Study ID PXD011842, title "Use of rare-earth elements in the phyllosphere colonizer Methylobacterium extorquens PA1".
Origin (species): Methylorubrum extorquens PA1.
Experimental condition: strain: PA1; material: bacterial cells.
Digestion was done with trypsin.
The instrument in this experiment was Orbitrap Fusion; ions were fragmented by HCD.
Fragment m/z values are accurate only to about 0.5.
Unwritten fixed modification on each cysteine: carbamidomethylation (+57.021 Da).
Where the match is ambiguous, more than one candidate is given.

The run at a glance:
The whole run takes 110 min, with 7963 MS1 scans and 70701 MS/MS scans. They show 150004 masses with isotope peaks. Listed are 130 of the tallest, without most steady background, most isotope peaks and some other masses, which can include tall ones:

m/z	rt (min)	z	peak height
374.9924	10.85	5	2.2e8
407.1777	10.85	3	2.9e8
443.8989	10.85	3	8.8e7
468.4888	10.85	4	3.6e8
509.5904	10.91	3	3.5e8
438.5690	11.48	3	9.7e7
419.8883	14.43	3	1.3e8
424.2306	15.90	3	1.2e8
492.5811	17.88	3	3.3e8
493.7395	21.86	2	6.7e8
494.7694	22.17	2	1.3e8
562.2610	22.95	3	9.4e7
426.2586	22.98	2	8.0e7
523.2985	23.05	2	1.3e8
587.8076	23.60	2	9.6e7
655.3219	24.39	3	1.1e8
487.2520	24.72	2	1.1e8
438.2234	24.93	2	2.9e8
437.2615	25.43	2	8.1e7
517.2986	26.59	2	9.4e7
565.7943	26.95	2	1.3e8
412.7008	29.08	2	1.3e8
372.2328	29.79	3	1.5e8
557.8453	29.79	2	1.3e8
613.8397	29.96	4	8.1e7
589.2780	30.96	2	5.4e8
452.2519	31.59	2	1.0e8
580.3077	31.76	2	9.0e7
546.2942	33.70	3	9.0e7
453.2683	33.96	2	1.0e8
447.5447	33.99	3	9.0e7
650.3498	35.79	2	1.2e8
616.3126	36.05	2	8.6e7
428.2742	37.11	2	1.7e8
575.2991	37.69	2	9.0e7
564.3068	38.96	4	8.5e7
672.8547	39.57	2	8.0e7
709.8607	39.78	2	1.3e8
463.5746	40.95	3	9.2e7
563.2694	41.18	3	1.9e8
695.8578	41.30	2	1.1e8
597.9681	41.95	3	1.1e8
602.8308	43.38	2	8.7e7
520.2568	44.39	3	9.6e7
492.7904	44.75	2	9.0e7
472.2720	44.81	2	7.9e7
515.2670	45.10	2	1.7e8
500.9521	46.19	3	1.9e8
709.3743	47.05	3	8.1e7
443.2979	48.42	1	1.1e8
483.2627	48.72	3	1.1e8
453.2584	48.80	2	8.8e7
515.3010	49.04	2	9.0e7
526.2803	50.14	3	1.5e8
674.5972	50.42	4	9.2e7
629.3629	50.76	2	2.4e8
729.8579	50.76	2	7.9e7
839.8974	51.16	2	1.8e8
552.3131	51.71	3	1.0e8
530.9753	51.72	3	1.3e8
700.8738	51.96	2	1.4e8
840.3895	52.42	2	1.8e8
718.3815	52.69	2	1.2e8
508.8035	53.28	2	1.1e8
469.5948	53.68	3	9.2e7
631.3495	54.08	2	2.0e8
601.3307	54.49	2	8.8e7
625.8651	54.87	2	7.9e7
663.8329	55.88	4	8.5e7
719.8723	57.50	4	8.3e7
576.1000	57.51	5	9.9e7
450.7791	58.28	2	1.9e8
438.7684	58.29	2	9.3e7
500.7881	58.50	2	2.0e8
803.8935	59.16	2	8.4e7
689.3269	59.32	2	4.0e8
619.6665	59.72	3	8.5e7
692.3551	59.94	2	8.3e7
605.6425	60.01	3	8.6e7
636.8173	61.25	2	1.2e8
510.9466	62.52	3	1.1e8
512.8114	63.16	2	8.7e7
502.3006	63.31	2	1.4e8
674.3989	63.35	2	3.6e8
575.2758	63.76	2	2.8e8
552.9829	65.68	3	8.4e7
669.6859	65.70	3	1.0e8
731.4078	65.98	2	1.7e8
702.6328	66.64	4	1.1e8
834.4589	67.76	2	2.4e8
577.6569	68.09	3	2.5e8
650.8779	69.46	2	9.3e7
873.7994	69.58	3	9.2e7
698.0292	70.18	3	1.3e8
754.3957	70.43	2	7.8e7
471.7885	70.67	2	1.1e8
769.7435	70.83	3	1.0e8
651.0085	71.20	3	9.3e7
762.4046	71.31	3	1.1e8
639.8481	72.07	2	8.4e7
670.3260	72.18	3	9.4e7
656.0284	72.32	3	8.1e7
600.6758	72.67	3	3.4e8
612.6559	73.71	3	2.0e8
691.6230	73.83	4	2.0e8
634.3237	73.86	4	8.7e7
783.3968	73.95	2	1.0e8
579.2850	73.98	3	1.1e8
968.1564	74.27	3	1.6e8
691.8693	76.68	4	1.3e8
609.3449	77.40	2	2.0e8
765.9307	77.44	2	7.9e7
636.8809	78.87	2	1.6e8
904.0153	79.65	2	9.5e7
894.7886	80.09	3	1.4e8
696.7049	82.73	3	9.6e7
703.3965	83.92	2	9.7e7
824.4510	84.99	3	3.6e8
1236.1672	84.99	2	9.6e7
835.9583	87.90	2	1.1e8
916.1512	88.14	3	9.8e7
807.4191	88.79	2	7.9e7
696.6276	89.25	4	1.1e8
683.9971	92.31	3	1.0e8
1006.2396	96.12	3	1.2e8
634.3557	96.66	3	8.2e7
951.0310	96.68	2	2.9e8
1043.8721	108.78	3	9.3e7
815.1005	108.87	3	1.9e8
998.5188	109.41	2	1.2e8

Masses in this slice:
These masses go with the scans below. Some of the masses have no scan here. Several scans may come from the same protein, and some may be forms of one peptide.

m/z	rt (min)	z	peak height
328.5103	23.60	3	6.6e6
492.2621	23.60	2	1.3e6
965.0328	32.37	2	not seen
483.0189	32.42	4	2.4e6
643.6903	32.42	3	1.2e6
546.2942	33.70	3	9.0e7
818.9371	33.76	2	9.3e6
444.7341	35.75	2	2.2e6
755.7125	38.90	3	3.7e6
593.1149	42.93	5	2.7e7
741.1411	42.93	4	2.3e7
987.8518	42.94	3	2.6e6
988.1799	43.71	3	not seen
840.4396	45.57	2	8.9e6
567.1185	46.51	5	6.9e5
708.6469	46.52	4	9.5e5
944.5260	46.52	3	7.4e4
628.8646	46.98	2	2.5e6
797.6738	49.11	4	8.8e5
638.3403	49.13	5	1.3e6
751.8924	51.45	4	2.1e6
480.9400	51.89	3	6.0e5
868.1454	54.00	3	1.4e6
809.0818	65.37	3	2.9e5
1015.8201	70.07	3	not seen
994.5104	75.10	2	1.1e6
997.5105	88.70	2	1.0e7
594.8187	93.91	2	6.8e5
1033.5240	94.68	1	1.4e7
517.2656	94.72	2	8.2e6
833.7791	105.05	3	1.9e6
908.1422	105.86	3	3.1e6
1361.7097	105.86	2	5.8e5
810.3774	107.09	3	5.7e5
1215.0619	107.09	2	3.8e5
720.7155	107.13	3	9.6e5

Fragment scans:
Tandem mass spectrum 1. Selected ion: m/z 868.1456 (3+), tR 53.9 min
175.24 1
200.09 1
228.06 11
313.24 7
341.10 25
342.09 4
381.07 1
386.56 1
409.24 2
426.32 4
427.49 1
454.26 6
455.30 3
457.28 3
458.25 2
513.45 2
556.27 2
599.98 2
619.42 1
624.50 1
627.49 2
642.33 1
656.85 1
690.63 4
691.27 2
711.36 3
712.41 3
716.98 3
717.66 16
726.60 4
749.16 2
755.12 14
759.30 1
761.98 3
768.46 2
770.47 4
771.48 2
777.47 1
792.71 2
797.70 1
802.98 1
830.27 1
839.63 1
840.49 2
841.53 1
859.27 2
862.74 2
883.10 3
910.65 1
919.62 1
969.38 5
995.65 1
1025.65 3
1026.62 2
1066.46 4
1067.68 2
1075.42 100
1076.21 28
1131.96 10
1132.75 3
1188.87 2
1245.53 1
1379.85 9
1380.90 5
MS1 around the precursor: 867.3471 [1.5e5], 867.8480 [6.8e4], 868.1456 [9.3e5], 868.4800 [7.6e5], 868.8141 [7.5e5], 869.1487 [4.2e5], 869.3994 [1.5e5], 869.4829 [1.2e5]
Peak labels: [(457.28, "y5"), (726.60, "y8 +VAV"), (1025.65, "y11 +GEI"), (1379.85, "y14 +PQE"), (690.63, "y14^2"), (969.38, "y19^2"), (1075.42, "y21^2 +PD"), (1131.96, "y22^2 +I"), (228.06, "b3 +GGI"), (341.10, "b4 +I"), (454.26, "b5 +I"), (313.24, "a4"), (426.32, "a5"), (1026.62, "y11 M+1"), (1380.90, "y14 M+1")]
Candidate: GGIIIPDTAKEKPQEGEIVAVGPGAR
Certainty: high, 99%
Protein: Co-chaperonin GroES (groS, A0A2N9AI53, Methylorubrum extorquens)

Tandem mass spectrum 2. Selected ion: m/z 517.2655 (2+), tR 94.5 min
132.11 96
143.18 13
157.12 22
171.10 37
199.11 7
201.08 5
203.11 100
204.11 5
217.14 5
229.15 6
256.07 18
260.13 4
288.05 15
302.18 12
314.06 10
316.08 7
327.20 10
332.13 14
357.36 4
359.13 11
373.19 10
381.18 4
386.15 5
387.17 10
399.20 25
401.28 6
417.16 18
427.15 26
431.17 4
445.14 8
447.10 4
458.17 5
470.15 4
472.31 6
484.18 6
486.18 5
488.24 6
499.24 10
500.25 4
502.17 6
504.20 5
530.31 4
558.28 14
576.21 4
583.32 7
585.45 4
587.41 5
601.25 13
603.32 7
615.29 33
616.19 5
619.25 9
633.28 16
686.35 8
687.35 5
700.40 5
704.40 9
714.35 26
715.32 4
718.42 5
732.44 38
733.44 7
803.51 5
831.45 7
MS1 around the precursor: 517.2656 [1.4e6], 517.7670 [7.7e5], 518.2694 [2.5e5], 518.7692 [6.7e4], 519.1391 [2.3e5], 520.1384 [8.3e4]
Peak labels: [(132.11, "y1 +L"), (203.11, "y2 +A"), (302.18, "y3 +V"), (401.28, "y4 +V"), (217.14, "b2 +ES"), (332.13, "b3 +D"), (445.14, "b4 +I"), (576.21, "b5 +M"), (633.28, "b6 +G"), (732.44, "b7 +V"), (831.45, "b8 +V"), (199.11, "b2-18"), (314.06, "b3-18"), (427.15, "b4-18"), (558.28, "b5-18"), (615.29, "b6-18"), (714.35, "b7-18"), (417.16, "a4"), (616.19, "b6-18 M+1"), (715.32, "b7-18 M+1"), (733.44, "b7 M+1")]
Candidate: ESDIMGVVAL
Certainty: high, 99%
Protein: Co-chaperonin GroES (groS, A0A2N9AI53, Methylorubrum extorquens)

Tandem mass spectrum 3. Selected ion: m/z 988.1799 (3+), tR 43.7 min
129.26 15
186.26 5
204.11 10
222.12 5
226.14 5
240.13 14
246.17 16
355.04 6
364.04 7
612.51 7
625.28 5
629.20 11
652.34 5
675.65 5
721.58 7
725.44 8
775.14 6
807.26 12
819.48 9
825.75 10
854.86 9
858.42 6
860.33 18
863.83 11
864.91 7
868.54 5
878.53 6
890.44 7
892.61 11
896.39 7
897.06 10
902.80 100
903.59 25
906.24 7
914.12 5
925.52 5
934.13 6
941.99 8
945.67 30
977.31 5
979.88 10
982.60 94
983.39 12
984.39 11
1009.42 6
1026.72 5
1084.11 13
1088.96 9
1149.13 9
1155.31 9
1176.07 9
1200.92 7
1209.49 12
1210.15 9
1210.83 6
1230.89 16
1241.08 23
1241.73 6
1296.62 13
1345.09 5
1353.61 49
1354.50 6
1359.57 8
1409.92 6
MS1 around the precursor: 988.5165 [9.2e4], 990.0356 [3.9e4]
Peak labels: [(246.17, "y2 +VK"), (863.83, "y16^2"), (977.31, "y19^2 +AVG"), (1026.72, "y20^2 +V"), (1176.07, "y23^2 +GEI"), (1241.08, "y24^2 +E"), (1353.61, "y26^2 +PQ"), (902.80, "y26^3"), (355.04, "b3 +EKP"), (612.51, "b5 +QE"), (1209.49, "b23^2"), (240.13, "b2-18"), (652.34, "b6-17"), (858.42, "b17-18^2")]
Candidate: EKPQEGEIVAVGPGARDEQGRVN[Deamidated]ALDVK
Certainty: low, 60%
Other possibilities: EKPQEGEIVAVGPGARDEQ[Deamidated]GRVNALDVK - very low, 20%
Protein: Co-chaperonin GroES (groS, A0A2N9AI53, Methylorubrum extorquens), if the peptide is right

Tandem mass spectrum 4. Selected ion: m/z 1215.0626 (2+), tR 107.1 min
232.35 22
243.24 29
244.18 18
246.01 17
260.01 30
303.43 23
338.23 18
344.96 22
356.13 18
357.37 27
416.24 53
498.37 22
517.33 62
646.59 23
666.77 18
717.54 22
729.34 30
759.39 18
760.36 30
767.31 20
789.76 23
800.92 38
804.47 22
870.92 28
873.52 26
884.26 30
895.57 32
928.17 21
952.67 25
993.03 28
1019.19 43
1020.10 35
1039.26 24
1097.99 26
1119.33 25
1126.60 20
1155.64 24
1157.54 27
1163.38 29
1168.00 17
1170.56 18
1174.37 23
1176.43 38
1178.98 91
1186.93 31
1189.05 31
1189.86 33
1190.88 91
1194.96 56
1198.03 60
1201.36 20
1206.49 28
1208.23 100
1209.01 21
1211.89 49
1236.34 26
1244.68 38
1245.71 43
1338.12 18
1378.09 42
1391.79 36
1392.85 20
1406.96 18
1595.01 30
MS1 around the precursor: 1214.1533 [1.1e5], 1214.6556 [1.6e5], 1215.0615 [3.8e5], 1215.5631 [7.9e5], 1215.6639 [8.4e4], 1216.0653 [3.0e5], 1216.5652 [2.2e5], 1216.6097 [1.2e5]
Peak labels: [(416.24, "y3 +LQR"), (517.33, "y4 +T"), (759.39, "y6 +LE"), (1244.68, "y11"), (1391.79, "y12 +F"), (928.17, "y16^2"), (260.01, "b2 +VC"), (1170.56, "y10-17"), (1157.54, "a10"), (1392.85, "y12 M+1")]
Candidate: VCDSITCAMFGADELLETLQR
Certainty: fairly high, 90%
Protein: Tungsten-containing formate dehydrogenase beta subunit (Q8KTI8, Methylorubrum extorquens)

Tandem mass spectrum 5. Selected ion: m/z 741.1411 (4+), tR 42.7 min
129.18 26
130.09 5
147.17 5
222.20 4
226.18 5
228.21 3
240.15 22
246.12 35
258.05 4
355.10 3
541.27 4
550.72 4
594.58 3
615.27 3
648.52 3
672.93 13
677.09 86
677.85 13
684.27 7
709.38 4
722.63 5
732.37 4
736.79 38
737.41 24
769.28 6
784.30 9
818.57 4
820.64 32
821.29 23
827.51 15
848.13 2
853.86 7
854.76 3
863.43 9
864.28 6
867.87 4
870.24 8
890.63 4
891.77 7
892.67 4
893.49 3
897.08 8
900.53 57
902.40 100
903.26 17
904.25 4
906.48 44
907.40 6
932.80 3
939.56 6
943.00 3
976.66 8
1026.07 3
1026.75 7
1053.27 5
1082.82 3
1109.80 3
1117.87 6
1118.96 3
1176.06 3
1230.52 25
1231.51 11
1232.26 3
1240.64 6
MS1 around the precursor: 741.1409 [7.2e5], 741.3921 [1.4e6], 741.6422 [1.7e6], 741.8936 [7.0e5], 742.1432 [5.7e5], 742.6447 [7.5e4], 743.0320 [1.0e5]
Peak labels: [(147.17, "y1 +K"), (246.12, "y2 +V"), (863.43, "y16^2"), (891.77, "y17^2 +G"), (976.66, "y19^2 +AV"), (1026.07, "y20^2 +V"), (784.30, "y23^3 +GEI"), (827.51, "y24^3 +E"), (870.24, "y25^3 +Q"), (902.40, "y26^3 +P"), (258.05, "b2 +EK"), (355.10, "b3 +P"), (906.48, "b26^3"), (129.18, "y1-18"), (228.21, "y2-18"), (821.29, "y24-18^3"), (240.15, "b2-18"), (736.79, "precursor-18^4")]
Candidate: EKPQEGEIVAVGPGARDEQGRVNALDVK
Certainty: high, 98%
Protein: Co-chaperonin GroES (groS, A0A2N9AI53, Methylorubrum extorquens)

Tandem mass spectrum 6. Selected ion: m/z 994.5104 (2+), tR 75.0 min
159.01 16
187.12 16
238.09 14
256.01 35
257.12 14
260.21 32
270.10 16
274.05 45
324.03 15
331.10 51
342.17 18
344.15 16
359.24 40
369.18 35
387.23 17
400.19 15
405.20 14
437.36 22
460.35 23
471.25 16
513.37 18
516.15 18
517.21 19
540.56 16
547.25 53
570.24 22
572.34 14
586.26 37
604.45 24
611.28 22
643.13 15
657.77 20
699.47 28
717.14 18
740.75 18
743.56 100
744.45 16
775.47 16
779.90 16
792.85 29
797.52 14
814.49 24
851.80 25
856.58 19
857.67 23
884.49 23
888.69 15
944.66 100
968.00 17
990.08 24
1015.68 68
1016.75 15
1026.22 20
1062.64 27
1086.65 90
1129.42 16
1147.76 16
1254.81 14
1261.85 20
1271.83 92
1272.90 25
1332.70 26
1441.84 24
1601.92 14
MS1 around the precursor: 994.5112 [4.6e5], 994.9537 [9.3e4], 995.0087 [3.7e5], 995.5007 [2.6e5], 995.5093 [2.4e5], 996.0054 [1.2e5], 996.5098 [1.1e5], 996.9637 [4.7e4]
Peak labels: [(260.21, "y2 +IK"), (359.24, "y3 +V"), (460.35, "y4 +T"), (743.56, "y7 +PVS"), (857.67, "y8 +N"), (944.66, "y9 +S"), (1015.68, "y10 +A"), (1086.65, "y11 +A"), (1271.83, "y13 +GQ"), (1601.92, "y16 +CGL"), (187.12, "b2 +DA"), (274.05, "b3 +S"), (387.23, "b4 +I"), (604.45, "b6 +CG"), (717.14, "b7 +L"), (256.01, "b3-18"), (369.18, "b4-18"), (586.26, "b6-18"), (699.47, "b7-18"), (884.49, "b9-18"), (159.01, "a2"), (547.25, "b5 or y5"), (1441.84, "y15 or b15"), (744.45, "y7 M+1"), (1016.75, "y10 M+1"), (1272.90, "y13 M+1")]
Candidate: DASICGLGQAASNPVSTVIK
Certainty: high, 99%
Protein: Tungsten-containing formate dehydrogenase beta subunit (Q8KTI8, Methylorubrum extorquens)

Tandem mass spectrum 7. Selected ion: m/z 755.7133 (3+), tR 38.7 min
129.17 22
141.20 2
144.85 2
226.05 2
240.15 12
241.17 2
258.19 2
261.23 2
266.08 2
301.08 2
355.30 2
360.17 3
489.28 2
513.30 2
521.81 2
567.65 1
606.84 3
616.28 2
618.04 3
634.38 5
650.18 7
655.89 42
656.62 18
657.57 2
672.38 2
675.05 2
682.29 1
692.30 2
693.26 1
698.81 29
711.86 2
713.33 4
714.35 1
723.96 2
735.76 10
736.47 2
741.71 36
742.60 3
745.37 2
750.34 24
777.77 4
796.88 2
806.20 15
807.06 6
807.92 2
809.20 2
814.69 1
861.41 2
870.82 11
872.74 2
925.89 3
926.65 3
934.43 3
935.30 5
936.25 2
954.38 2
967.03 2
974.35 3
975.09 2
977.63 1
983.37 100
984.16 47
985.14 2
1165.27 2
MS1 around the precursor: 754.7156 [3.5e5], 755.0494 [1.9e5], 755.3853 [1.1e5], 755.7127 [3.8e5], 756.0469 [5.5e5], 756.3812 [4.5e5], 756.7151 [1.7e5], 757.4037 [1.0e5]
Peak labels: [(360.17, "y3 +QGR"), (489.28, "y4 +E"), (521.81, "y10^2"), (606.84, "y12^2 +AV"), (656.62, "y13^2 +V"), (806.20, "y16^2 +GEI"), (870.82, "y17^2 +E"), (934.43, "y18^2 +Q"), (983.37, "y19^2 +P"), (655.89, "y19^3"), (698.81, "y20^3 +K"), (954.38, "b8")]
Candidate: [Carbamyl]-EKPQEGEIVAVGPGARDEQGR
Certainty: very low, 20%
Other possibilities: EK[Carbamyl]PQEGEIVAVGPGARDEQGR - very low, 15%
Protein: Co-chaperonin GroES (groS, A0A2N9AI53, Methylorubrum extorquens), if the peptide is right

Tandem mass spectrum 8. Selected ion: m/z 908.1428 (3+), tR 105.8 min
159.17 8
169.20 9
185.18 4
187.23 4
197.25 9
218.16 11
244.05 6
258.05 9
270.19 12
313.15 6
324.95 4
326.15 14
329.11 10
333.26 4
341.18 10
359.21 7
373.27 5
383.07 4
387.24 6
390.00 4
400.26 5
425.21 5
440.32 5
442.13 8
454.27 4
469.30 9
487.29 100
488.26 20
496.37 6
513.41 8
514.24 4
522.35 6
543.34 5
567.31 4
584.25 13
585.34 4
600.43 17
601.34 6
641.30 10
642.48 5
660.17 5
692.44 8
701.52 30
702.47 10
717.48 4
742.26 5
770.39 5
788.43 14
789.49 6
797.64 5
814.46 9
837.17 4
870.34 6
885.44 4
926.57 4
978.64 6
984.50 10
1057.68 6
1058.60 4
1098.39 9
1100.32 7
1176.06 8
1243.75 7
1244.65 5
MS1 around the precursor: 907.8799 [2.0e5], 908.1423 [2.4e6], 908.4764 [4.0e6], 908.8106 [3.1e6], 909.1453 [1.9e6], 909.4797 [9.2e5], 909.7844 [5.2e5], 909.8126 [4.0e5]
Peak labels: [(218.16, "y2 +AK"), (333.26, "y3 +D"), (487.29, "y5 +PG"), (600.43, "y6 +L"), (701.52, "y7 +T"), (814.46, "y8 +I"), (1057.68, "y10 +DQ"), (1243.75, "y11 +W"), (185.18, "b2 +AI"), (313.15, "b3 +Q"), (442.13, "b4 +E"), (513.41, "b5 +A"), (584.25, "b6 +A"), (641.30, "b7 +G"), (788.43, "b8 +F"), (885.44, "b9 +P"), (984.50, "b10 +V"), (373.27, "y4-17"), (469.30, "y5-18"), (425.21, "b4-17"), (567.31, "b6-17"), (770.39, "b8-18"), (159.17, "imm W"), (488.26, "y5 M+1"), (585.34, "b6 M+1"), (601.34, "y6 M+1"), (702.47, "y7 M+1"), (789.49, "b8 M+1"), (1058.60, "y10 M+1"), (1244.65, "y11 M+1")]
Candidate: AIQEAAGFPVPVEVAWDQITLPGDAK
Certainty: high, 99%
Protein: Uncharacterized protein (TK0001_4725, A0A2N9AVP1, Methylorubrum extorquens)

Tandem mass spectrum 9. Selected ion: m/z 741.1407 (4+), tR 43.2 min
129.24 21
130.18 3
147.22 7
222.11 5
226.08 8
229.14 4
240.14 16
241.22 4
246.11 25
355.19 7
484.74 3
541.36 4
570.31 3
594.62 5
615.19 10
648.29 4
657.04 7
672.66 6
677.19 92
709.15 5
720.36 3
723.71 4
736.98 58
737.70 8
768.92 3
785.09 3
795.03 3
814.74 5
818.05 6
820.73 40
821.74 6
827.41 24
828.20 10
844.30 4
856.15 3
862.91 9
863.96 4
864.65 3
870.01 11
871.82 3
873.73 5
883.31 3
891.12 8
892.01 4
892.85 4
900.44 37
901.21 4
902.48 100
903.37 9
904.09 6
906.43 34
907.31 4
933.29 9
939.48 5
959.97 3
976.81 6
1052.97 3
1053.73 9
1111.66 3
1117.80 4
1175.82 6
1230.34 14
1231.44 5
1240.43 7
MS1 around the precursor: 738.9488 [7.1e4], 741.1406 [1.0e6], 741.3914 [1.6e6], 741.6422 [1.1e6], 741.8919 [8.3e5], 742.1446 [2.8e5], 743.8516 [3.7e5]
The same precursor as scan 5 and at about the same time. Recurring here: scan 5's b3, b26^3, y1, y2, y19^2, y24^3, y25^3 and y26^3.
Peak labels: [(147.22, "y1 +K"), (246.11, "y2 +V"), (615.19, "y11^2"), (862.91, "y16^2"), (976.81, "y19^2 +AVG"), (1175.82, "y23^2"), (1240.43, "y24^2 +E"), (827.41, "y24^3"), (870.01, "y25^3 +Q"), (902.48, "y26^3 +P"), (355.19, "b3 +EKP"), (906.43, "b26^3"), (229.14, "y2-17"), (240.14, "b2-18"), (736.98, "precursor-18^4")]
Candidate: EKPQEGEIVAVGPGARDEQGRVNALDVK
Certainty: fairly high, 90%
Protein: Co-chaperonin GroES (groS, A0A2N9AI53, Methylorubrum extorquens)

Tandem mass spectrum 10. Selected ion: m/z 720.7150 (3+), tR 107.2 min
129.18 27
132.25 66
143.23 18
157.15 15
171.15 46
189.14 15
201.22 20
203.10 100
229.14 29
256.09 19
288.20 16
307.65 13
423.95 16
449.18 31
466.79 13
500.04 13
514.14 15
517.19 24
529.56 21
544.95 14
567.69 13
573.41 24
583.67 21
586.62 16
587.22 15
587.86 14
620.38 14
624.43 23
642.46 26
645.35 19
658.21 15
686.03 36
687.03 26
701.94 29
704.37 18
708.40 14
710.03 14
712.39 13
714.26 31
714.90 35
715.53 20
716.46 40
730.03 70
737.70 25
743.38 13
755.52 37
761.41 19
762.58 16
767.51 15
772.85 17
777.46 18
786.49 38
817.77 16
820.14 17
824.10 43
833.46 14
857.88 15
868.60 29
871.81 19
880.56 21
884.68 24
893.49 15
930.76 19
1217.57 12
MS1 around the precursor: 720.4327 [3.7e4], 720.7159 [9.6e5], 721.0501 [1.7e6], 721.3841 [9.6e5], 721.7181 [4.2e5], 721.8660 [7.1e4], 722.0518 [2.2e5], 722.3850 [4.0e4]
Peak labels: [(132.25, "y1 +L"), (203.10, "y2 +A"), (229.14, "b2 +ID"), (642.46, "b6"), (755.52, "b7 +L"), (868.60, "b8 +I"), (730.03, "b13^2"), (786.49, "b14^2 +I"), (880.56, "b16^2 +MG"), (624.43, "b6-18"), (777.46, "b14-18^2"), (201.22, "a2"), (714.90, "precursor-18^3")]
Candidate: IDGQDLLIMKESDIMGVVAL
Certainty: high, 99%
Protein: Co-chaperonin GroES (groS, A0A2N9AI53, Methylorubrum extorquens)

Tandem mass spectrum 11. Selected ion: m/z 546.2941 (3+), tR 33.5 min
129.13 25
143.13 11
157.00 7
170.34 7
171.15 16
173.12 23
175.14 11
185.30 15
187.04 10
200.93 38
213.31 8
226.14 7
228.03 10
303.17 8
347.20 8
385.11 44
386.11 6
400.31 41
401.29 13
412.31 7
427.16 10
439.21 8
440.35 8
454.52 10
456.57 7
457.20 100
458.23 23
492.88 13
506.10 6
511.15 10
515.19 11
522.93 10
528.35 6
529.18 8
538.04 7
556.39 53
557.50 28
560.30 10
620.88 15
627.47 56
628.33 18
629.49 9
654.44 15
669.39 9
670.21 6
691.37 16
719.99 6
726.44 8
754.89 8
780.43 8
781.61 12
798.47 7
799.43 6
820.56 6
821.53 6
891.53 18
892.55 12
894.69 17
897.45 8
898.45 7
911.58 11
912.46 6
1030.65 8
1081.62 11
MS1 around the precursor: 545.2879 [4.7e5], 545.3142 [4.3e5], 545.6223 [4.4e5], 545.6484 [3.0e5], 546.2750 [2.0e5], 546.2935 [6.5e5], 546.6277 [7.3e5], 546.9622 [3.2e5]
Peak labels: [(175.14, "y1 +R"), (303.17, "y3 +GA"), (400.31, "y4 +P"), (200.93, "y4^2"), (457.20, "y5 +G"), (556.39, "y6 +V"), (627.47, "y7 +A"), (726.44, "y8 +V"), (754.89, "y15^2"), (669.39, "b6"), (798.47, "b7 +E"), (911.58, "b8 +I"), (456.57, "b8^2"), (506.10, "b9^2 +V"), (1081.62, "b10 +A"), (439.21, "y5-18"), (780.43, "b7-18"), (401.29, "y4 M+1"), (458.23, "y5 M+1"), (628.33, "y7 M+1"), (912.46, "b8 M+1")]
Candidate: EKPQEGEIVAVGPGAR
Certainty: high, 99%
Protein: Co-chaperonin GroES (groS, A0A2N9AI53, Methylorubrum extorquens)

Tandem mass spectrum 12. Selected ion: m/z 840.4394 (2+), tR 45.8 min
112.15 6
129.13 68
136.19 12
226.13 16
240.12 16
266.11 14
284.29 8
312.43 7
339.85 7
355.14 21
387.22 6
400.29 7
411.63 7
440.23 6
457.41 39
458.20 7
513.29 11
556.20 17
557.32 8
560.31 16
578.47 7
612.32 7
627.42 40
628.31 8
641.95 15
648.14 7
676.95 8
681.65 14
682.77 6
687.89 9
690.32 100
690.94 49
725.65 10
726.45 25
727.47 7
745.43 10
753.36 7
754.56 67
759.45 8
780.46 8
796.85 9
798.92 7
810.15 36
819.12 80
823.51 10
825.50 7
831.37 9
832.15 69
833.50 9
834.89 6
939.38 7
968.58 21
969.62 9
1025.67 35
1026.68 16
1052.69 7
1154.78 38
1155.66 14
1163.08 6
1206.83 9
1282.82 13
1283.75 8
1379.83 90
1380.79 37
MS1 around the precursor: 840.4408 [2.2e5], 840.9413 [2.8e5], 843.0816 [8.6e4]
Compared with scan 11, the neutral mass is about 43.00 Da heavier. Shared peaks include scan 11's y4, y5, y6, y7, y8 and y15^2.
Peak labels: [(400.29, "y4"), (457.41, "y5 +G"), (556.20, "y6 +V"), (627.42, "y7 +A"), (726.45, "y8 +V"), (968.58, "y10 +EI"), (1025.67, "y11 +G"), (513.29, "y11^2"), (1154.78, "y12 +E"), (1282.82, "y13 +Q"), (641.95, "y13^2"), (1379.83, "y14 +P"), (690.32, "y14^2"), (754.56, "y15^2 +K"), (440.23, "y5-17"), (681.65, "y14-18^2"), (284.29, "b2-17"), (823.51, "b7-18"), (831.37, "precursor-18^2"), (557.32, "y6 M+1"), (628.31, "y7 M+1"), (727.47, "y8 M+1"), (969.62, "y10 M+1"), (1026.68, "y11 M+1"), (1155.66, "y12 M+1"), (1283.75, "y13 M+1"), (1380.79, "y14 M+1")]
Candidate: [Carbamyl]-EKPQEGEIVAVGPGAR
Certainty: medium, 70%
Other possibilities: EK[Carbamyl]PQEGEIVAVGPGAR - very low, 10%
Protein: Co-chaperonin GroES (groS, A0A2N9AI53, Methylorubrum extorquens), if the peptide is right

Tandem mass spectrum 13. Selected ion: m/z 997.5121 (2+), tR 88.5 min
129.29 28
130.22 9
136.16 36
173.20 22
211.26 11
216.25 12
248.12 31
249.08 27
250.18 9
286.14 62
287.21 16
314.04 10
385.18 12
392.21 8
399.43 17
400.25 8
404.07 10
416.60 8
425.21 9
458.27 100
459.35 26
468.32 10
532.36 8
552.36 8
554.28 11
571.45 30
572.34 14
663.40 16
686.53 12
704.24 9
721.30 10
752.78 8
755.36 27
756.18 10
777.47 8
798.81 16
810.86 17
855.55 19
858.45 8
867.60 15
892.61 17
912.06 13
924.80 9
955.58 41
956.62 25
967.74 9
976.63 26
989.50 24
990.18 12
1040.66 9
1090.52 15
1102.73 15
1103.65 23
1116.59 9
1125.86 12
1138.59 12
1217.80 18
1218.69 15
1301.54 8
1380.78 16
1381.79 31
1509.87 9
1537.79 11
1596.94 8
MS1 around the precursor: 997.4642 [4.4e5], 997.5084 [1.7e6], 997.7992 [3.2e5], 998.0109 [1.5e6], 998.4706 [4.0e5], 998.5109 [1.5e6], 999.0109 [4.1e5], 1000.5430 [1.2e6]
Peak labels: none made
Candidate: no reliable match

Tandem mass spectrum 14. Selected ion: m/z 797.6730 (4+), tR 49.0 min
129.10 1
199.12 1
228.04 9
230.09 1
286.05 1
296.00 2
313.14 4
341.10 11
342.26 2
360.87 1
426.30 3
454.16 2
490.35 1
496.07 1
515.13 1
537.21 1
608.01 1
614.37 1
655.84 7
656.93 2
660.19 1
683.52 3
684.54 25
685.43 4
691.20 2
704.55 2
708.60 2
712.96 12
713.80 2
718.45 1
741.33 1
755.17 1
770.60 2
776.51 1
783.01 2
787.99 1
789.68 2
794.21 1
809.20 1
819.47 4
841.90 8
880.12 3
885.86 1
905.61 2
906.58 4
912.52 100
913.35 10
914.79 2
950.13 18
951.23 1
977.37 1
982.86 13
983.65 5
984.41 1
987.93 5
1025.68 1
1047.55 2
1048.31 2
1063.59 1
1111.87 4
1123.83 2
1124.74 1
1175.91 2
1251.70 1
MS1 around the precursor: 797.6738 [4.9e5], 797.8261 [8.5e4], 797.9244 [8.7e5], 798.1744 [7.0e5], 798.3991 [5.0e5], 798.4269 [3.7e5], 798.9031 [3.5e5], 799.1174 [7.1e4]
Relative to scan 1, the neutral mass is about 585.25 Da heavier. The peaks in common include that scan's b3, b4 and b5. Moved by the same mass, divided by the ion's charge: that scan's y14^2 to 982.86 (y19^2 here).
Peak labels: [(712.96, "y14^2"), (982.86, "y19^2"), (655.84, "y19^3"), (1111.87, "y21^2 +EK"), (1175.91, "y22^2 +K"), (912.52, "y26^3"), (950.13, "y27^3 +I"), (228.04, "b3 +GGI"), (341.10, "b4 +I"), (454.16, "b5 +I"), (789.68, "b15^2"), (313.14, "a4"), (426.30, "a5")]
Candidate: GGIIIPDTAKEKPQEGEIVAVGPGARDEQGR
Certainty: fairly high, 90%
Protein: Co-chaperonin GroES (groS, A0A2N9AI53, Methylorubrum extorquens)

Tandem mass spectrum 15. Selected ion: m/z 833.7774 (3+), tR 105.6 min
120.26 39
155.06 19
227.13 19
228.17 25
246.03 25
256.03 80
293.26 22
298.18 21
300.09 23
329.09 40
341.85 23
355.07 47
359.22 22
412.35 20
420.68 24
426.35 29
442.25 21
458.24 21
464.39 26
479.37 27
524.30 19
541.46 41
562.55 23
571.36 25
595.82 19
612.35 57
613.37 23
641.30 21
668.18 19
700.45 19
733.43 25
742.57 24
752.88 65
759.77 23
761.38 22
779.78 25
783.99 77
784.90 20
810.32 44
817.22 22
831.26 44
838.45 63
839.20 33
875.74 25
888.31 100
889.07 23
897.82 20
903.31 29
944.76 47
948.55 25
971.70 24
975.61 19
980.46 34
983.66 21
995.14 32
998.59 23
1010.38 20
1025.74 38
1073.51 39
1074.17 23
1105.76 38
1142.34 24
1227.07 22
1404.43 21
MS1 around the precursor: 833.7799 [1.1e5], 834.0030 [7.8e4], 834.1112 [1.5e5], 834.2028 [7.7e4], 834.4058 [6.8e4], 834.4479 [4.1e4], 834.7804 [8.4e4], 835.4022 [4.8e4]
Peak labels: none made
Candidate: unidentified

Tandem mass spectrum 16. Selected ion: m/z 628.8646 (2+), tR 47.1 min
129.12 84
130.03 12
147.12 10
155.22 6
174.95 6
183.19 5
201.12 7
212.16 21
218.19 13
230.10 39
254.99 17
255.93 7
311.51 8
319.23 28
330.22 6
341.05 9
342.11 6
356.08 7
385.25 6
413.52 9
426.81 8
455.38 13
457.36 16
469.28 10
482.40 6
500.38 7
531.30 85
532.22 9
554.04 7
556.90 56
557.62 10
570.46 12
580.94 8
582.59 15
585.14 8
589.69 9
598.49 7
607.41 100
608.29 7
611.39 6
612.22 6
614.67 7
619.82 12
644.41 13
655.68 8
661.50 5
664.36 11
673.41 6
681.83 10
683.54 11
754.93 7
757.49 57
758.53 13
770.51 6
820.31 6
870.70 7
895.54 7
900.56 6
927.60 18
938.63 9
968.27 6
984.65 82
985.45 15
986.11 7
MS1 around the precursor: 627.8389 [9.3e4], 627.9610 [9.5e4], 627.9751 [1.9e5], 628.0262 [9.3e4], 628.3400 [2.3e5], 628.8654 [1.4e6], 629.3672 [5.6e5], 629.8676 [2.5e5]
Peak labels: [(147.12, "y1 +K"), (218.19, "y2 +A"), (319.23, "y3 +T"), (531.30, "y5 +PD"), (644.41, "y6 +I"), (757.49, "y7 +I"), (870.70, "y8 +I"), (927.60, "y9 +G"), (984.65, "y10 +G"), (556.90, "y11^2 +K"), (330.22, "b3 +[Carbamyl]-TKG"), (500.38, "b5 +GI"), (938.63, "b9"), (129.12, "y1-18"), (201.12, "y2-17"), (426.81, "y8-18^2"), (482.40, "b5-18"), (619.82, "precursor-18^2"), (532.22, "y5 M+1"), (758.53, "y7 M+1"), (985.45, "y10 M+1")]
Candidate: [Carbamyl]-TKGGIIIPDTAK
Certainty: fairly high, 85%
Protein: Co-chaperonin GroES (groS, A0A2N9AI53, Methylorubrum extorquens)

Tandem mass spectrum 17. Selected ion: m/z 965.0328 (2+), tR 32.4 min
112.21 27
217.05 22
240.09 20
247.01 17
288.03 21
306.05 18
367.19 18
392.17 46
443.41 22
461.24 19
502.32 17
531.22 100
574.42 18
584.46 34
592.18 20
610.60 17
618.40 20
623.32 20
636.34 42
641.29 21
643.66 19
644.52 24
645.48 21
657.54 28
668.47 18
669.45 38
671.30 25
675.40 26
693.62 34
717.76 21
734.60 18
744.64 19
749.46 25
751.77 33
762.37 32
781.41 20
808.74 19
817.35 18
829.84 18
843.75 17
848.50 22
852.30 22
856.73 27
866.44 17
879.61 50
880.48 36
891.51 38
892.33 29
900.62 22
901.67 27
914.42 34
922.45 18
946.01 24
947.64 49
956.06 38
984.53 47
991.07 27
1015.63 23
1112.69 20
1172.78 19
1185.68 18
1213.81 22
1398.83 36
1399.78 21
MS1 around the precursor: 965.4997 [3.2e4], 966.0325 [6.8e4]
Compared with scan 16, this peptide measures about 672.34 Da heavier. The peaks in common include scan 16's y5, y6 and y10.
Peak labels: [(531.22, "y5"), (644.52, "y6 +I"), (984.53, "y10"), (1112.69, "y11 +K"), (1213.81, "y12 +T"), (671.30, "y13^2 +K"), (817.35, "b7"), (1398.83, "b13"), (956.06, "precursor-18^2"), (1399.78, "b13 M+1")]
Candidate: IESEEKTKGGIIIPDTAK
Certainty: high, 99%
Protein: Co-chaperonin GroES (groS, A0A2N9AI53, Methylorubrum extorquens)

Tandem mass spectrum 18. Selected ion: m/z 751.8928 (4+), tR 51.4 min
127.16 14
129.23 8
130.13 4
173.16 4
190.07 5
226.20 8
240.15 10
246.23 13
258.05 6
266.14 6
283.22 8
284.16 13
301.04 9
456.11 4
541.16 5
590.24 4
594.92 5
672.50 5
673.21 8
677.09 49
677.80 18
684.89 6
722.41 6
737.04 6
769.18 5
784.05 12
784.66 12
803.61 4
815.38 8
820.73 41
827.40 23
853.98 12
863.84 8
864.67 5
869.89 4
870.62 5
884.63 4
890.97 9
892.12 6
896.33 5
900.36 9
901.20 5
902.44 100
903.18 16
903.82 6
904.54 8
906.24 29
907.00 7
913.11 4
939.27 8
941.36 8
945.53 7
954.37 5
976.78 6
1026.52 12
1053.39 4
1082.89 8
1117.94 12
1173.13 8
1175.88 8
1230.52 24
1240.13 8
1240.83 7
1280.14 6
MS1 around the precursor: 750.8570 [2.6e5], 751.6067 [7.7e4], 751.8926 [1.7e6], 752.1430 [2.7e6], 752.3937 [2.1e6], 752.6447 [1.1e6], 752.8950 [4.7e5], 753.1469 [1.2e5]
Relative to scan 5, the neutral mass is about 43.01 Da heavier. Recurring here: that scan's y2, y19^2, y20^2, y23^3, y24^3 and y26^3. Shifted by that mass: that scan's b2 to 301.04.
Peak labels: [(246.23, "y2 +VK"), (672.50, "y12^2"), (976.78, "y19^2"), (1026.52, "y20^2 +V"), (1082.89, "y21^2 +I"), (1175.88, "y23^2 +GE"), (784.05, "y23^3"), (1240.13, "y24^2 +E"), (827.40, "y24^3"), (902.44, "y26^3 +PQ"), (173.16, "b1 +[Carbamyl]-E"), (301.04, "b2 +K"), (954.37, "b8"), (1053.39, "b9 +V"), (1230.52, "b23^2"), (820.73, "b23^3"), (129.23, "y1-18"), (853.98, "y16-18^2"), (283.22, "b2-18"), (284.16, "b2-17")]
Candidate: [Carbamyl]-EKPQEGEIVAVGPGARDEQGRVNALDVK
Certainty: medium, 70%
Protein: Co-chaperonin GroES (groS, A0A2N9AI53, Methylorubrum extorquens), if the peptide is right

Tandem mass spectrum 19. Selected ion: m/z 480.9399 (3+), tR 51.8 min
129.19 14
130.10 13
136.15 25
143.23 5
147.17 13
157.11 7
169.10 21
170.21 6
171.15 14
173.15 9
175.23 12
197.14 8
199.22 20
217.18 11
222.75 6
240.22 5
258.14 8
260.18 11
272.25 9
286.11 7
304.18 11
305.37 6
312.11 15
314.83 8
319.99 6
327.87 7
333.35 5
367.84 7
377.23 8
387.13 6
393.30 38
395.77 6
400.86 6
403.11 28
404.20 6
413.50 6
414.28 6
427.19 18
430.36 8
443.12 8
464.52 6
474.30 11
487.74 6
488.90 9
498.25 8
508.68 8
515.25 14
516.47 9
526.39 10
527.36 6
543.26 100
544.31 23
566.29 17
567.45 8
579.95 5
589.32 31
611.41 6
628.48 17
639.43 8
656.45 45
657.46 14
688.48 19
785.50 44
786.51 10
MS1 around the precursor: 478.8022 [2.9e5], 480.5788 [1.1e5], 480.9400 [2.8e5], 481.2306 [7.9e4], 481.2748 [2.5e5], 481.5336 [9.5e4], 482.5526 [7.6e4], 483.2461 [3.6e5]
Peak labels: [(147.17, "y1 +K"), (260.18, "y2 +L"), (474.30, "y4 +DV"), (589.32, "y5 +D"), (688.48, "y6 +V"), (785.50, "y7 +P"), (393.30, "y7^2"), (414.28, "b4"), (272.25, "b5^2 +E"), (656.45, "b6 +L"), (377.23, "b7^2 +P"), (543.26, "b5 or y10^2"), (657.46, "b6 M+1"), (786.51, "y7 M+1")]
Candidate: LRSGELPVDDVLK
Certainty: high, 99%
Protein: Tungsten-containing formate dehydrogenase beta subunit (Q8KTI8, Methylorubrum extorquens)

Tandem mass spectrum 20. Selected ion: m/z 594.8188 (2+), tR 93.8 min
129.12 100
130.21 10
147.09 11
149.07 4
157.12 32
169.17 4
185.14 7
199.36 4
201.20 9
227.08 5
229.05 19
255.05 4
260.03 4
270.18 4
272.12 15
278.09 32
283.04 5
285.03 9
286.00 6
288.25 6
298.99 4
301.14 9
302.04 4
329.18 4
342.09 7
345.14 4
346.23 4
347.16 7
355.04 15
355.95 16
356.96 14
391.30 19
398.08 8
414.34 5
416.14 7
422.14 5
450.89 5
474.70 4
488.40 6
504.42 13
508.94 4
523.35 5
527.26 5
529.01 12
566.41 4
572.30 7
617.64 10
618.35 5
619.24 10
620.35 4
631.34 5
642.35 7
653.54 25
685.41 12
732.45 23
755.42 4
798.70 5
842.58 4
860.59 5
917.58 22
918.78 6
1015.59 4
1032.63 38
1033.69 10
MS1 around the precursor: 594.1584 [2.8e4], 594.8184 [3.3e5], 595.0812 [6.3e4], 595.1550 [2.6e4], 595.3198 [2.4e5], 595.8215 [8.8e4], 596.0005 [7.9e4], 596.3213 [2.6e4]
Peak labels: [(147.09, "y1 +K"), (278.09, "y2 +M"), (391.30, "y3 +I"), (504.42, "y4 +L"), (617.64, "y5 +L"), (732.45, "y6 +D"), (860.59, "y7 +Q"), (917.58, "y8 +G"), (1032.63, "y9 +D"), (157.12, "b1 +[Carbamyl]-I"), (272.12, "b2 +D"), (329.18, "b3 +G"), (572.30, "b5 +QD"), (685.41, "b6 +L"), (842.58, "y7-18"), (1015.59, "y9-17"), (129.12, "a1"), (301.14, "a3"), (918.78, "y8 M+1"), (1033.69, "y9 M+1")]
Candidate: [Carbamyl]-IDGQDLLIMK
Certainty: fairly high, 85%
Protein: Co-chaperonin GroES (groS, A0A2N9AI53, Methylorubrum extorquens)

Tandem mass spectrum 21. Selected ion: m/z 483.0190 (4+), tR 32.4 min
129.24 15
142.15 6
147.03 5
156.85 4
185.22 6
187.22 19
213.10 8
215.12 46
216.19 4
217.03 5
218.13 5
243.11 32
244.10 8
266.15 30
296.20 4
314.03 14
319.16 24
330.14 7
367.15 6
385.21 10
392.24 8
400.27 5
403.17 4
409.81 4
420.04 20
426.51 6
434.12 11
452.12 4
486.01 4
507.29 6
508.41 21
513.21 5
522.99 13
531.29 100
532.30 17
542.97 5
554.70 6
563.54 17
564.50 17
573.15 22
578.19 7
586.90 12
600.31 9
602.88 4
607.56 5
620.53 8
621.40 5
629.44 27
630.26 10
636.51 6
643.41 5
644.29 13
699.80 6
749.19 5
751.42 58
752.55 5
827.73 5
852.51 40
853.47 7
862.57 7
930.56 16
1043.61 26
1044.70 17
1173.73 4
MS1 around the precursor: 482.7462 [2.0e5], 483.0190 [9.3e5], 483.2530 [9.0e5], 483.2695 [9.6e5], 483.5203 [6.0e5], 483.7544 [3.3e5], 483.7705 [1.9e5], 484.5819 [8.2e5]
Relative to scan 16, the neutral mass is about 672.33 Da heavier. Recurring here: that scan's y1, y2, y3, y5 and y6.
Peak labels: [(147.03, "y1 +K"), (218.13, "y2 +A"), (319.16, "y3 +T"), (434.12, "y4 +D"), (531.29, "y5 +P"), (266.15, "y5^2"), (644.29, "y6 +I"), (607.56, "y12^2"), (243.11, "b2 +IE"), (330.14, "b3 +S"), (586.90, "b11^2"), (643.41, "b12^2 +I"), (699.80, "b13^2 +I"), (513.21, "y5-18"), (852.51, "y8-18"), (215.12, "a2"), (532.30, "y5 M+1")]
Candidate: IESEEKTKGGIIIPDTAK
Certainty: high, 99%
Protein: Co-chaperonin GroES (groS, A0A2N9AI53, Methylorubrum extorquens)

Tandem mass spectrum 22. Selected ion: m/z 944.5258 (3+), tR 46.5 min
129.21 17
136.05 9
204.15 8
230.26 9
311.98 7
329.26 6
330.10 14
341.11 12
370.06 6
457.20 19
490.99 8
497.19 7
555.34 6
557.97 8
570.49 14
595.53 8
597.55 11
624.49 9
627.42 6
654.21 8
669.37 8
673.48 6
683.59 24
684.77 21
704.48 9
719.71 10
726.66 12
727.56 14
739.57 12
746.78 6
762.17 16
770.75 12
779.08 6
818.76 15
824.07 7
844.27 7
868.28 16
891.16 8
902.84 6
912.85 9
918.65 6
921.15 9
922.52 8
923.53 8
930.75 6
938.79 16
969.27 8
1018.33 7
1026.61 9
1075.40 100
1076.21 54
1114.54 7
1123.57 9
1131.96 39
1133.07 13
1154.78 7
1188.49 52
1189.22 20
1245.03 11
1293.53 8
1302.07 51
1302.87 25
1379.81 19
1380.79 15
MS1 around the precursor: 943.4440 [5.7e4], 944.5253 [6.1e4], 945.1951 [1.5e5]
Against scan 1, this peptide measures about 229.14 Da heavier. The peaks in common include scan 1's y8, y14, y19^2, y21^2 and y22^2. Shifted by that mass: scan 1's b4 to 570.49 (b6 here), b5 to 683.59 (b7 here).
Peak labels: [(627.42, "y7"), (726.66, "y8 +V"), (1154.78, "y12"), (1379.81, "y14 +PQ"), (918.65, "y18^2"), (969.27, "y19^2 +T"), (1026.61, "y20^2 +D"), (1075.40, "y21^2 +P"), (1131.96, "y22^2 +I"), (1245.03, "y24^2 +II"), (1302.07, "y26^2 +GG"), (868.28, "y26^3"), (230.26, "b2 +TK"), (570.49, "b6"), (683.59, "b7 +I"), (923.53, "b18-18^2"), (457.20, "y5 or b5"), (1188.49, "b23^2 or y23^2"), (938.79, "precursor-18^3"), (1380.79, "y14 M+1")]
Candidate: TKGGIIIPDTAKEKPQEGEIVAVGPGAR
Certainty: high, 99%
Protein: Co-chaperonin GroES (groS, A0A2N9AI53, Methylorubrum extorquens)

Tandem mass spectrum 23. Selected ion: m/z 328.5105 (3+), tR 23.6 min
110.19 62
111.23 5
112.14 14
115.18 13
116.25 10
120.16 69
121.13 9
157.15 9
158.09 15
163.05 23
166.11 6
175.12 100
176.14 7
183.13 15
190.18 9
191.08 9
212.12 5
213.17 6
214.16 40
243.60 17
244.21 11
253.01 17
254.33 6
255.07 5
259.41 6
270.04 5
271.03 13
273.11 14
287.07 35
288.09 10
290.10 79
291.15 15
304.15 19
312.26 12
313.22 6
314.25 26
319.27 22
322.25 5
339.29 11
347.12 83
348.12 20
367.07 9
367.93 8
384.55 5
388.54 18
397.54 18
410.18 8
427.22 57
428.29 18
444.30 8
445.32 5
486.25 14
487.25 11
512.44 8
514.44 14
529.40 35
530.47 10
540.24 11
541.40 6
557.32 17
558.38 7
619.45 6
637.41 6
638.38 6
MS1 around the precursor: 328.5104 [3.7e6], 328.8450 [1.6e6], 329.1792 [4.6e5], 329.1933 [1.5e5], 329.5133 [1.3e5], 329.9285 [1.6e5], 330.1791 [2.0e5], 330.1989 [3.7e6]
Peak labels: [(175.12, "y1 +R"), (290.10, "y2 +D"), (427.22, "y3 +H"), (214.16, "y3^2"), (540.24, "y4 +L"), (637.41, "y5 +P"), (397.54, "y6^2 +R"), (191.08, "b1 +[Carbamyl]-F"), (347.12, "b2 +R"), (444.30, "b3 +P"), (557.32, "b4 +L"), (157.15, "y1-18"), (158.09, "y1-17"), (273.11, "y2-17"), (410.18, "y3-17"), (163.05, "a1"), (319.27, "y5^2 or a2"), (110.19, "imm H"), (120.16, "imm F"), (428.29, "y3 M+1"), (558.38, "b4 M+1")]
Candidate: [Carbamyl]-FRPLHDR
Certainty: fairly high, 90%
Protein: Co-chaperonin GroES (groS, A0A2N9AI53, Methylorubrum extorquens)

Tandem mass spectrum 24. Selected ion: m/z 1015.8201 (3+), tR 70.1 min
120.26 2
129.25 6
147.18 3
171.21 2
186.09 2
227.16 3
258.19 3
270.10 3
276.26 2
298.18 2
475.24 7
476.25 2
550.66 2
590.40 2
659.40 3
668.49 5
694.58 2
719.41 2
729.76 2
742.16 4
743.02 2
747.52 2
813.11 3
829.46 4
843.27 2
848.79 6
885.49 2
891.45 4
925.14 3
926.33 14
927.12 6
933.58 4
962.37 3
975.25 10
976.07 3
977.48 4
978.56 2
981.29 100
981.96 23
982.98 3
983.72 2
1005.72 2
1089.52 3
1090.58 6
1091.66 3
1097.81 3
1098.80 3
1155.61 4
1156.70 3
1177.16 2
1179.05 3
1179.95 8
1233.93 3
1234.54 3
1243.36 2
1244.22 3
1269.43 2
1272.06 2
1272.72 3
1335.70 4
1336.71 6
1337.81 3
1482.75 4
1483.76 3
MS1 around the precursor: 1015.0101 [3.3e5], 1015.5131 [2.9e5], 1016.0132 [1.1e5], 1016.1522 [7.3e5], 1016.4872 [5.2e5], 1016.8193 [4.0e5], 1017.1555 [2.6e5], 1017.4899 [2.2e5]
Peak labels: none made
Candidate: unassigned

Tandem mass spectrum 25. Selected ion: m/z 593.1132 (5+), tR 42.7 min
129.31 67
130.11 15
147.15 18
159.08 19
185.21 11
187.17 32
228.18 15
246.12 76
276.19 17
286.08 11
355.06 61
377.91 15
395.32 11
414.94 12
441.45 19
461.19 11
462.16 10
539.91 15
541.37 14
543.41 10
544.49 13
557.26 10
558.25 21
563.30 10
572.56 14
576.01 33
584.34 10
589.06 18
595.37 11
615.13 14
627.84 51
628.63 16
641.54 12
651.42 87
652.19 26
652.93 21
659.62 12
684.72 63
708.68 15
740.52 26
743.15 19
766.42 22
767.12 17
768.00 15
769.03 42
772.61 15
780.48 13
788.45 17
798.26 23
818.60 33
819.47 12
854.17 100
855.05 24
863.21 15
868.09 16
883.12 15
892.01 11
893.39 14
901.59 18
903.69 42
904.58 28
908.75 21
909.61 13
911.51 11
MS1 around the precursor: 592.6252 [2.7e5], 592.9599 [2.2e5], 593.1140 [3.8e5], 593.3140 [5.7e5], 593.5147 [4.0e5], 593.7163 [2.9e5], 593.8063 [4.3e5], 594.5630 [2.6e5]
Same neutral mass as scan 9, at another charge and at about the same time. Shared peaks include scan 9's b3, y1, y2 and y16^2.
Peak labels: [(147.15, "y1 +K"), (246.12, "y2 +V"), (863.21, "y16^2"), (576.01, "y16^3"), (627.84, "y18^3 +VG"), (651.42, "y19^3 +A"), (684.72, "y20^3 +V"), (355.06, "b3 +EKP"), (798.26, "b7"), (911.51, "b8 +I"), (541.37, "b10^2 +VA"), (893.39, "b8-18")]
Candidate: EKPQEGEIVAVGPGARDEQGRVNALDVK
Certainty: high, 98%
Protein: Co-chaperonin GroES (groS, A0A2N9AI53, Methylorubrum extorquens)

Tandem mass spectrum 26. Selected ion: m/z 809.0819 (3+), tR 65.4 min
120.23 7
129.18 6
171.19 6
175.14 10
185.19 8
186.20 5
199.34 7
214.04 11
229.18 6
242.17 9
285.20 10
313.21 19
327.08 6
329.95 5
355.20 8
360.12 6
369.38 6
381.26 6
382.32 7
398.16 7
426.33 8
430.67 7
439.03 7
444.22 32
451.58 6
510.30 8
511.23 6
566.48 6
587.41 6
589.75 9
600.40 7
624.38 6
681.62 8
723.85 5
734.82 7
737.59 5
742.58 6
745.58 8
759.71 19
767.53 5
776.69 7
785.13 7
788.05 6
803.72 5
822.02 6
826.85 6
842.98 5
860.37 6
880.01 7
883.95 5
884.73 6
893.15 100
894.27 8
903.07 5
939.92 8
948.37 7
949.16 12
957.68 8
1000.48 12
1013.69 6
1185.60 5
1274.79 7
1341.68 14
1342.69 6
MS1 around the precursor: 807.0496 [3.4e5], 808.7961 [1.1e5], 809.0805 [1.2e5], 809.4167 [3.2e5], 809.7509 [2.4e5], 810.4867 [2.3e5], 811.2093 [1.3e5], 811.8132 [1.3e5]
Peak labels: [(175.14, "y1 +R"), (444.22, "y4 +PGD"), (600.40, "y6 +GV"), (369.38, "y7^2 +H"), (1013.69, "y9 +LY"), (587.41, "y10^2 +C"), (759.71, "y14^2"), (893.15, "y17^2 +PGI"), (1000.48, "y19^2 +SQ"), (171.19, "b2 +VA"), (242.17, "b3 +A"), (313.21, "b4 +A"), (426.33, "b5 +L"), (589.75, "y17-18^3"), (624.38, "b7-17"), (285.20, "a4")]
Candidate: VAAALSQPGISGVTCLYHGVPGDR
Certainty: high, 99%
Protein: Bacteriohopanetetrol glucosamine biosynthesis glycosyltransferase HpnI (hpnI, A0AAX3WDB1, Methylorubrum extorquens)

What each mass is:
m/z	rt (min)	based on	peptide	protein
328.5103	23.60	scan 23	[Carbamyl]-FRPLHDR	groS
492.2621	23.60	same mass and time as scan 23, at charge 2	[Carbamyl]-FRPLHDR	groS
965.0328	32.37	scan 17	IESEEKTKGGIIIPDTAK	groS
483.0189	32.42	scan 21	IESEEKTKGGIIIPDTAK	groS
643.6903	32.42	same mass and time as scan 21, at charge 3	IESEEKTKGGIIIPDTAK	groS
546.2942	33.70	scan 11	EKPQEGEIVAVGPGAR	groS
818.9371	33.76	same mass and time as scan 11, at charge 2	EKPQEGEIVAVGPGAR	groS
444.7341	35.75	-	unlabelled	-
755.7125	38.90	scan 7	[Carbamyl]-EKPQEGEIVAVGPGARDEQGR (only a guess)	groS, if the peptide is right
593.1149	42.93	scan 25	EKPQEGEIVAVGPGARDEQGRVNALDVK	groS
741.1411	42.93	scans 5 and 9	EKPQEGEIVAVGPGARDEQGRVNALDVK	groS
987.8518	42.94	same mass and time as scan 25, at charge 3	EKPQEGEIVAVGPGARDEQGRVNALDVK	groS
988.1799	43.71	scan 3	EKPQEGEIVAVGPGARDEQGRVN[Deamidated]ALDVK (uncertain)	groS, if the peptide is right
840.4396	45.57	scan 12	[Carbamyl]-EKPQEGEIVAVGPGAR (uncertain)	groS, if the peptide is right
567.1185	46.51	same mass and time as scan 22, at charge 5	TKGGIIIPDTAKEKPQEGEIVAVGPGAR	groS
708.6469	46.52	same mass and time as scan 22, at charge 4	TKGGIIIPDTAKEKPQEGEIVAVGPGAR	groS
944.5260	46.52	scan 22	TKGGIIIPDTAKEKPQEGEIVAVGPGAR	groS
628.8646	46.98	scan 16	[Carbamyl]-TKGGIIIPDTAK	groS
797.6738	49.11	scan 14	GGIIIPDTAKEKPQEGEIVAVGPGARDEQGR	groS
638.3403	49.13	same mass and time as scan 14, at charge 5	GGIIIPDTAKEKPQEGEIVAVGPGARDEQGR	groS
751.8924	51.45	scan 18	[Carbamyl]-EKPQEGEIVAVGPGARDEQGRVNALDVK (uncertain)	groS, if the peptide is right
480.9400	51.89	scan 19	LRSGELPVDDVLK	Tungsten-containing formate dehydrogenase beta subunit (Q8KTI8)
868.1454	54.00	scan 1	GGIIIPDTAKEKPQEGEIVAVGPGAR	groS
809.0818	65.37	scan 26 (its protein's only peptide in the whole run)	VAAALSQPGISGVTCLYHGVPGDR	hpnI (rests on one peptide)
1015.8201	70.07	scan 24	unlabelled	-
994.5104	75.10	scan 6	DASICGLGQAASNPVSTVIK	Tungsten-containing formate dehydrogenase beta subunit (Q8KTI8)
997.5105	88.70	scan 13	unlabelled	-
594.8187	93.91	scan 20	[Carbamyl]-IDGQDLLIMK	groS
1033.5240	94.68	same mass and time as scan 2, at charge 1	ESDIMGVVAL	groS
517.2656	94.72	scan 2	ESDIMGVVAL	groS
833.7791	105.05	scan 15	unlabelled	-
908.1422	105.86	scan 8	AIQEAAGFPVPVEVAWDQITLPGDAK	Uncharacterized protein (A0A2N9AVP1)
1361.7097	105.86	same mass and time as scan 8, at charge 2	AIQEAAGFPVPVEVAWDQITLPGDAK	Uncharacterized protein (A0A2N9AVP1)
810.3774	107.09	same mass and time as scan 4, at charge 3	VCDSITCAMFGADELLETLQR	Tungsten-containing formate dehydrogenase beta subunit (Q8KTI8)
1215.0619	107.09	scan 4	VCDSITCAMFGADELLETLQR	Tungsten-containing formate dehydrogenase beta subunit (Q8KTI8)
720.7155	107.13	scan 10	IDGQDLLIMKESDIMGVVAL	groS

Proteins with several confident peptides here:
- Scans 1, 2, 5, 9, 10, 11, 14, 16, 17, 20, 21, 22, 23 and 25: 11 peptides of Co-chaperonin GroES (groS, A0A2N9AI53, Methylorubrum extorquens). These scans cover residues 24-30, 36-81 and 98-117 of its 117 residues. Scans 3, 7, 12 and 18 may belong here too.
- Scans 4, 6 and 19: 3 peptides of Tungsten-containing formate dehydrogenase beta subunit (Q8KTI8, Methylorubrum extorquens). These scans cover residues 112-132, 205-217 and 538-557 of its 572 residues.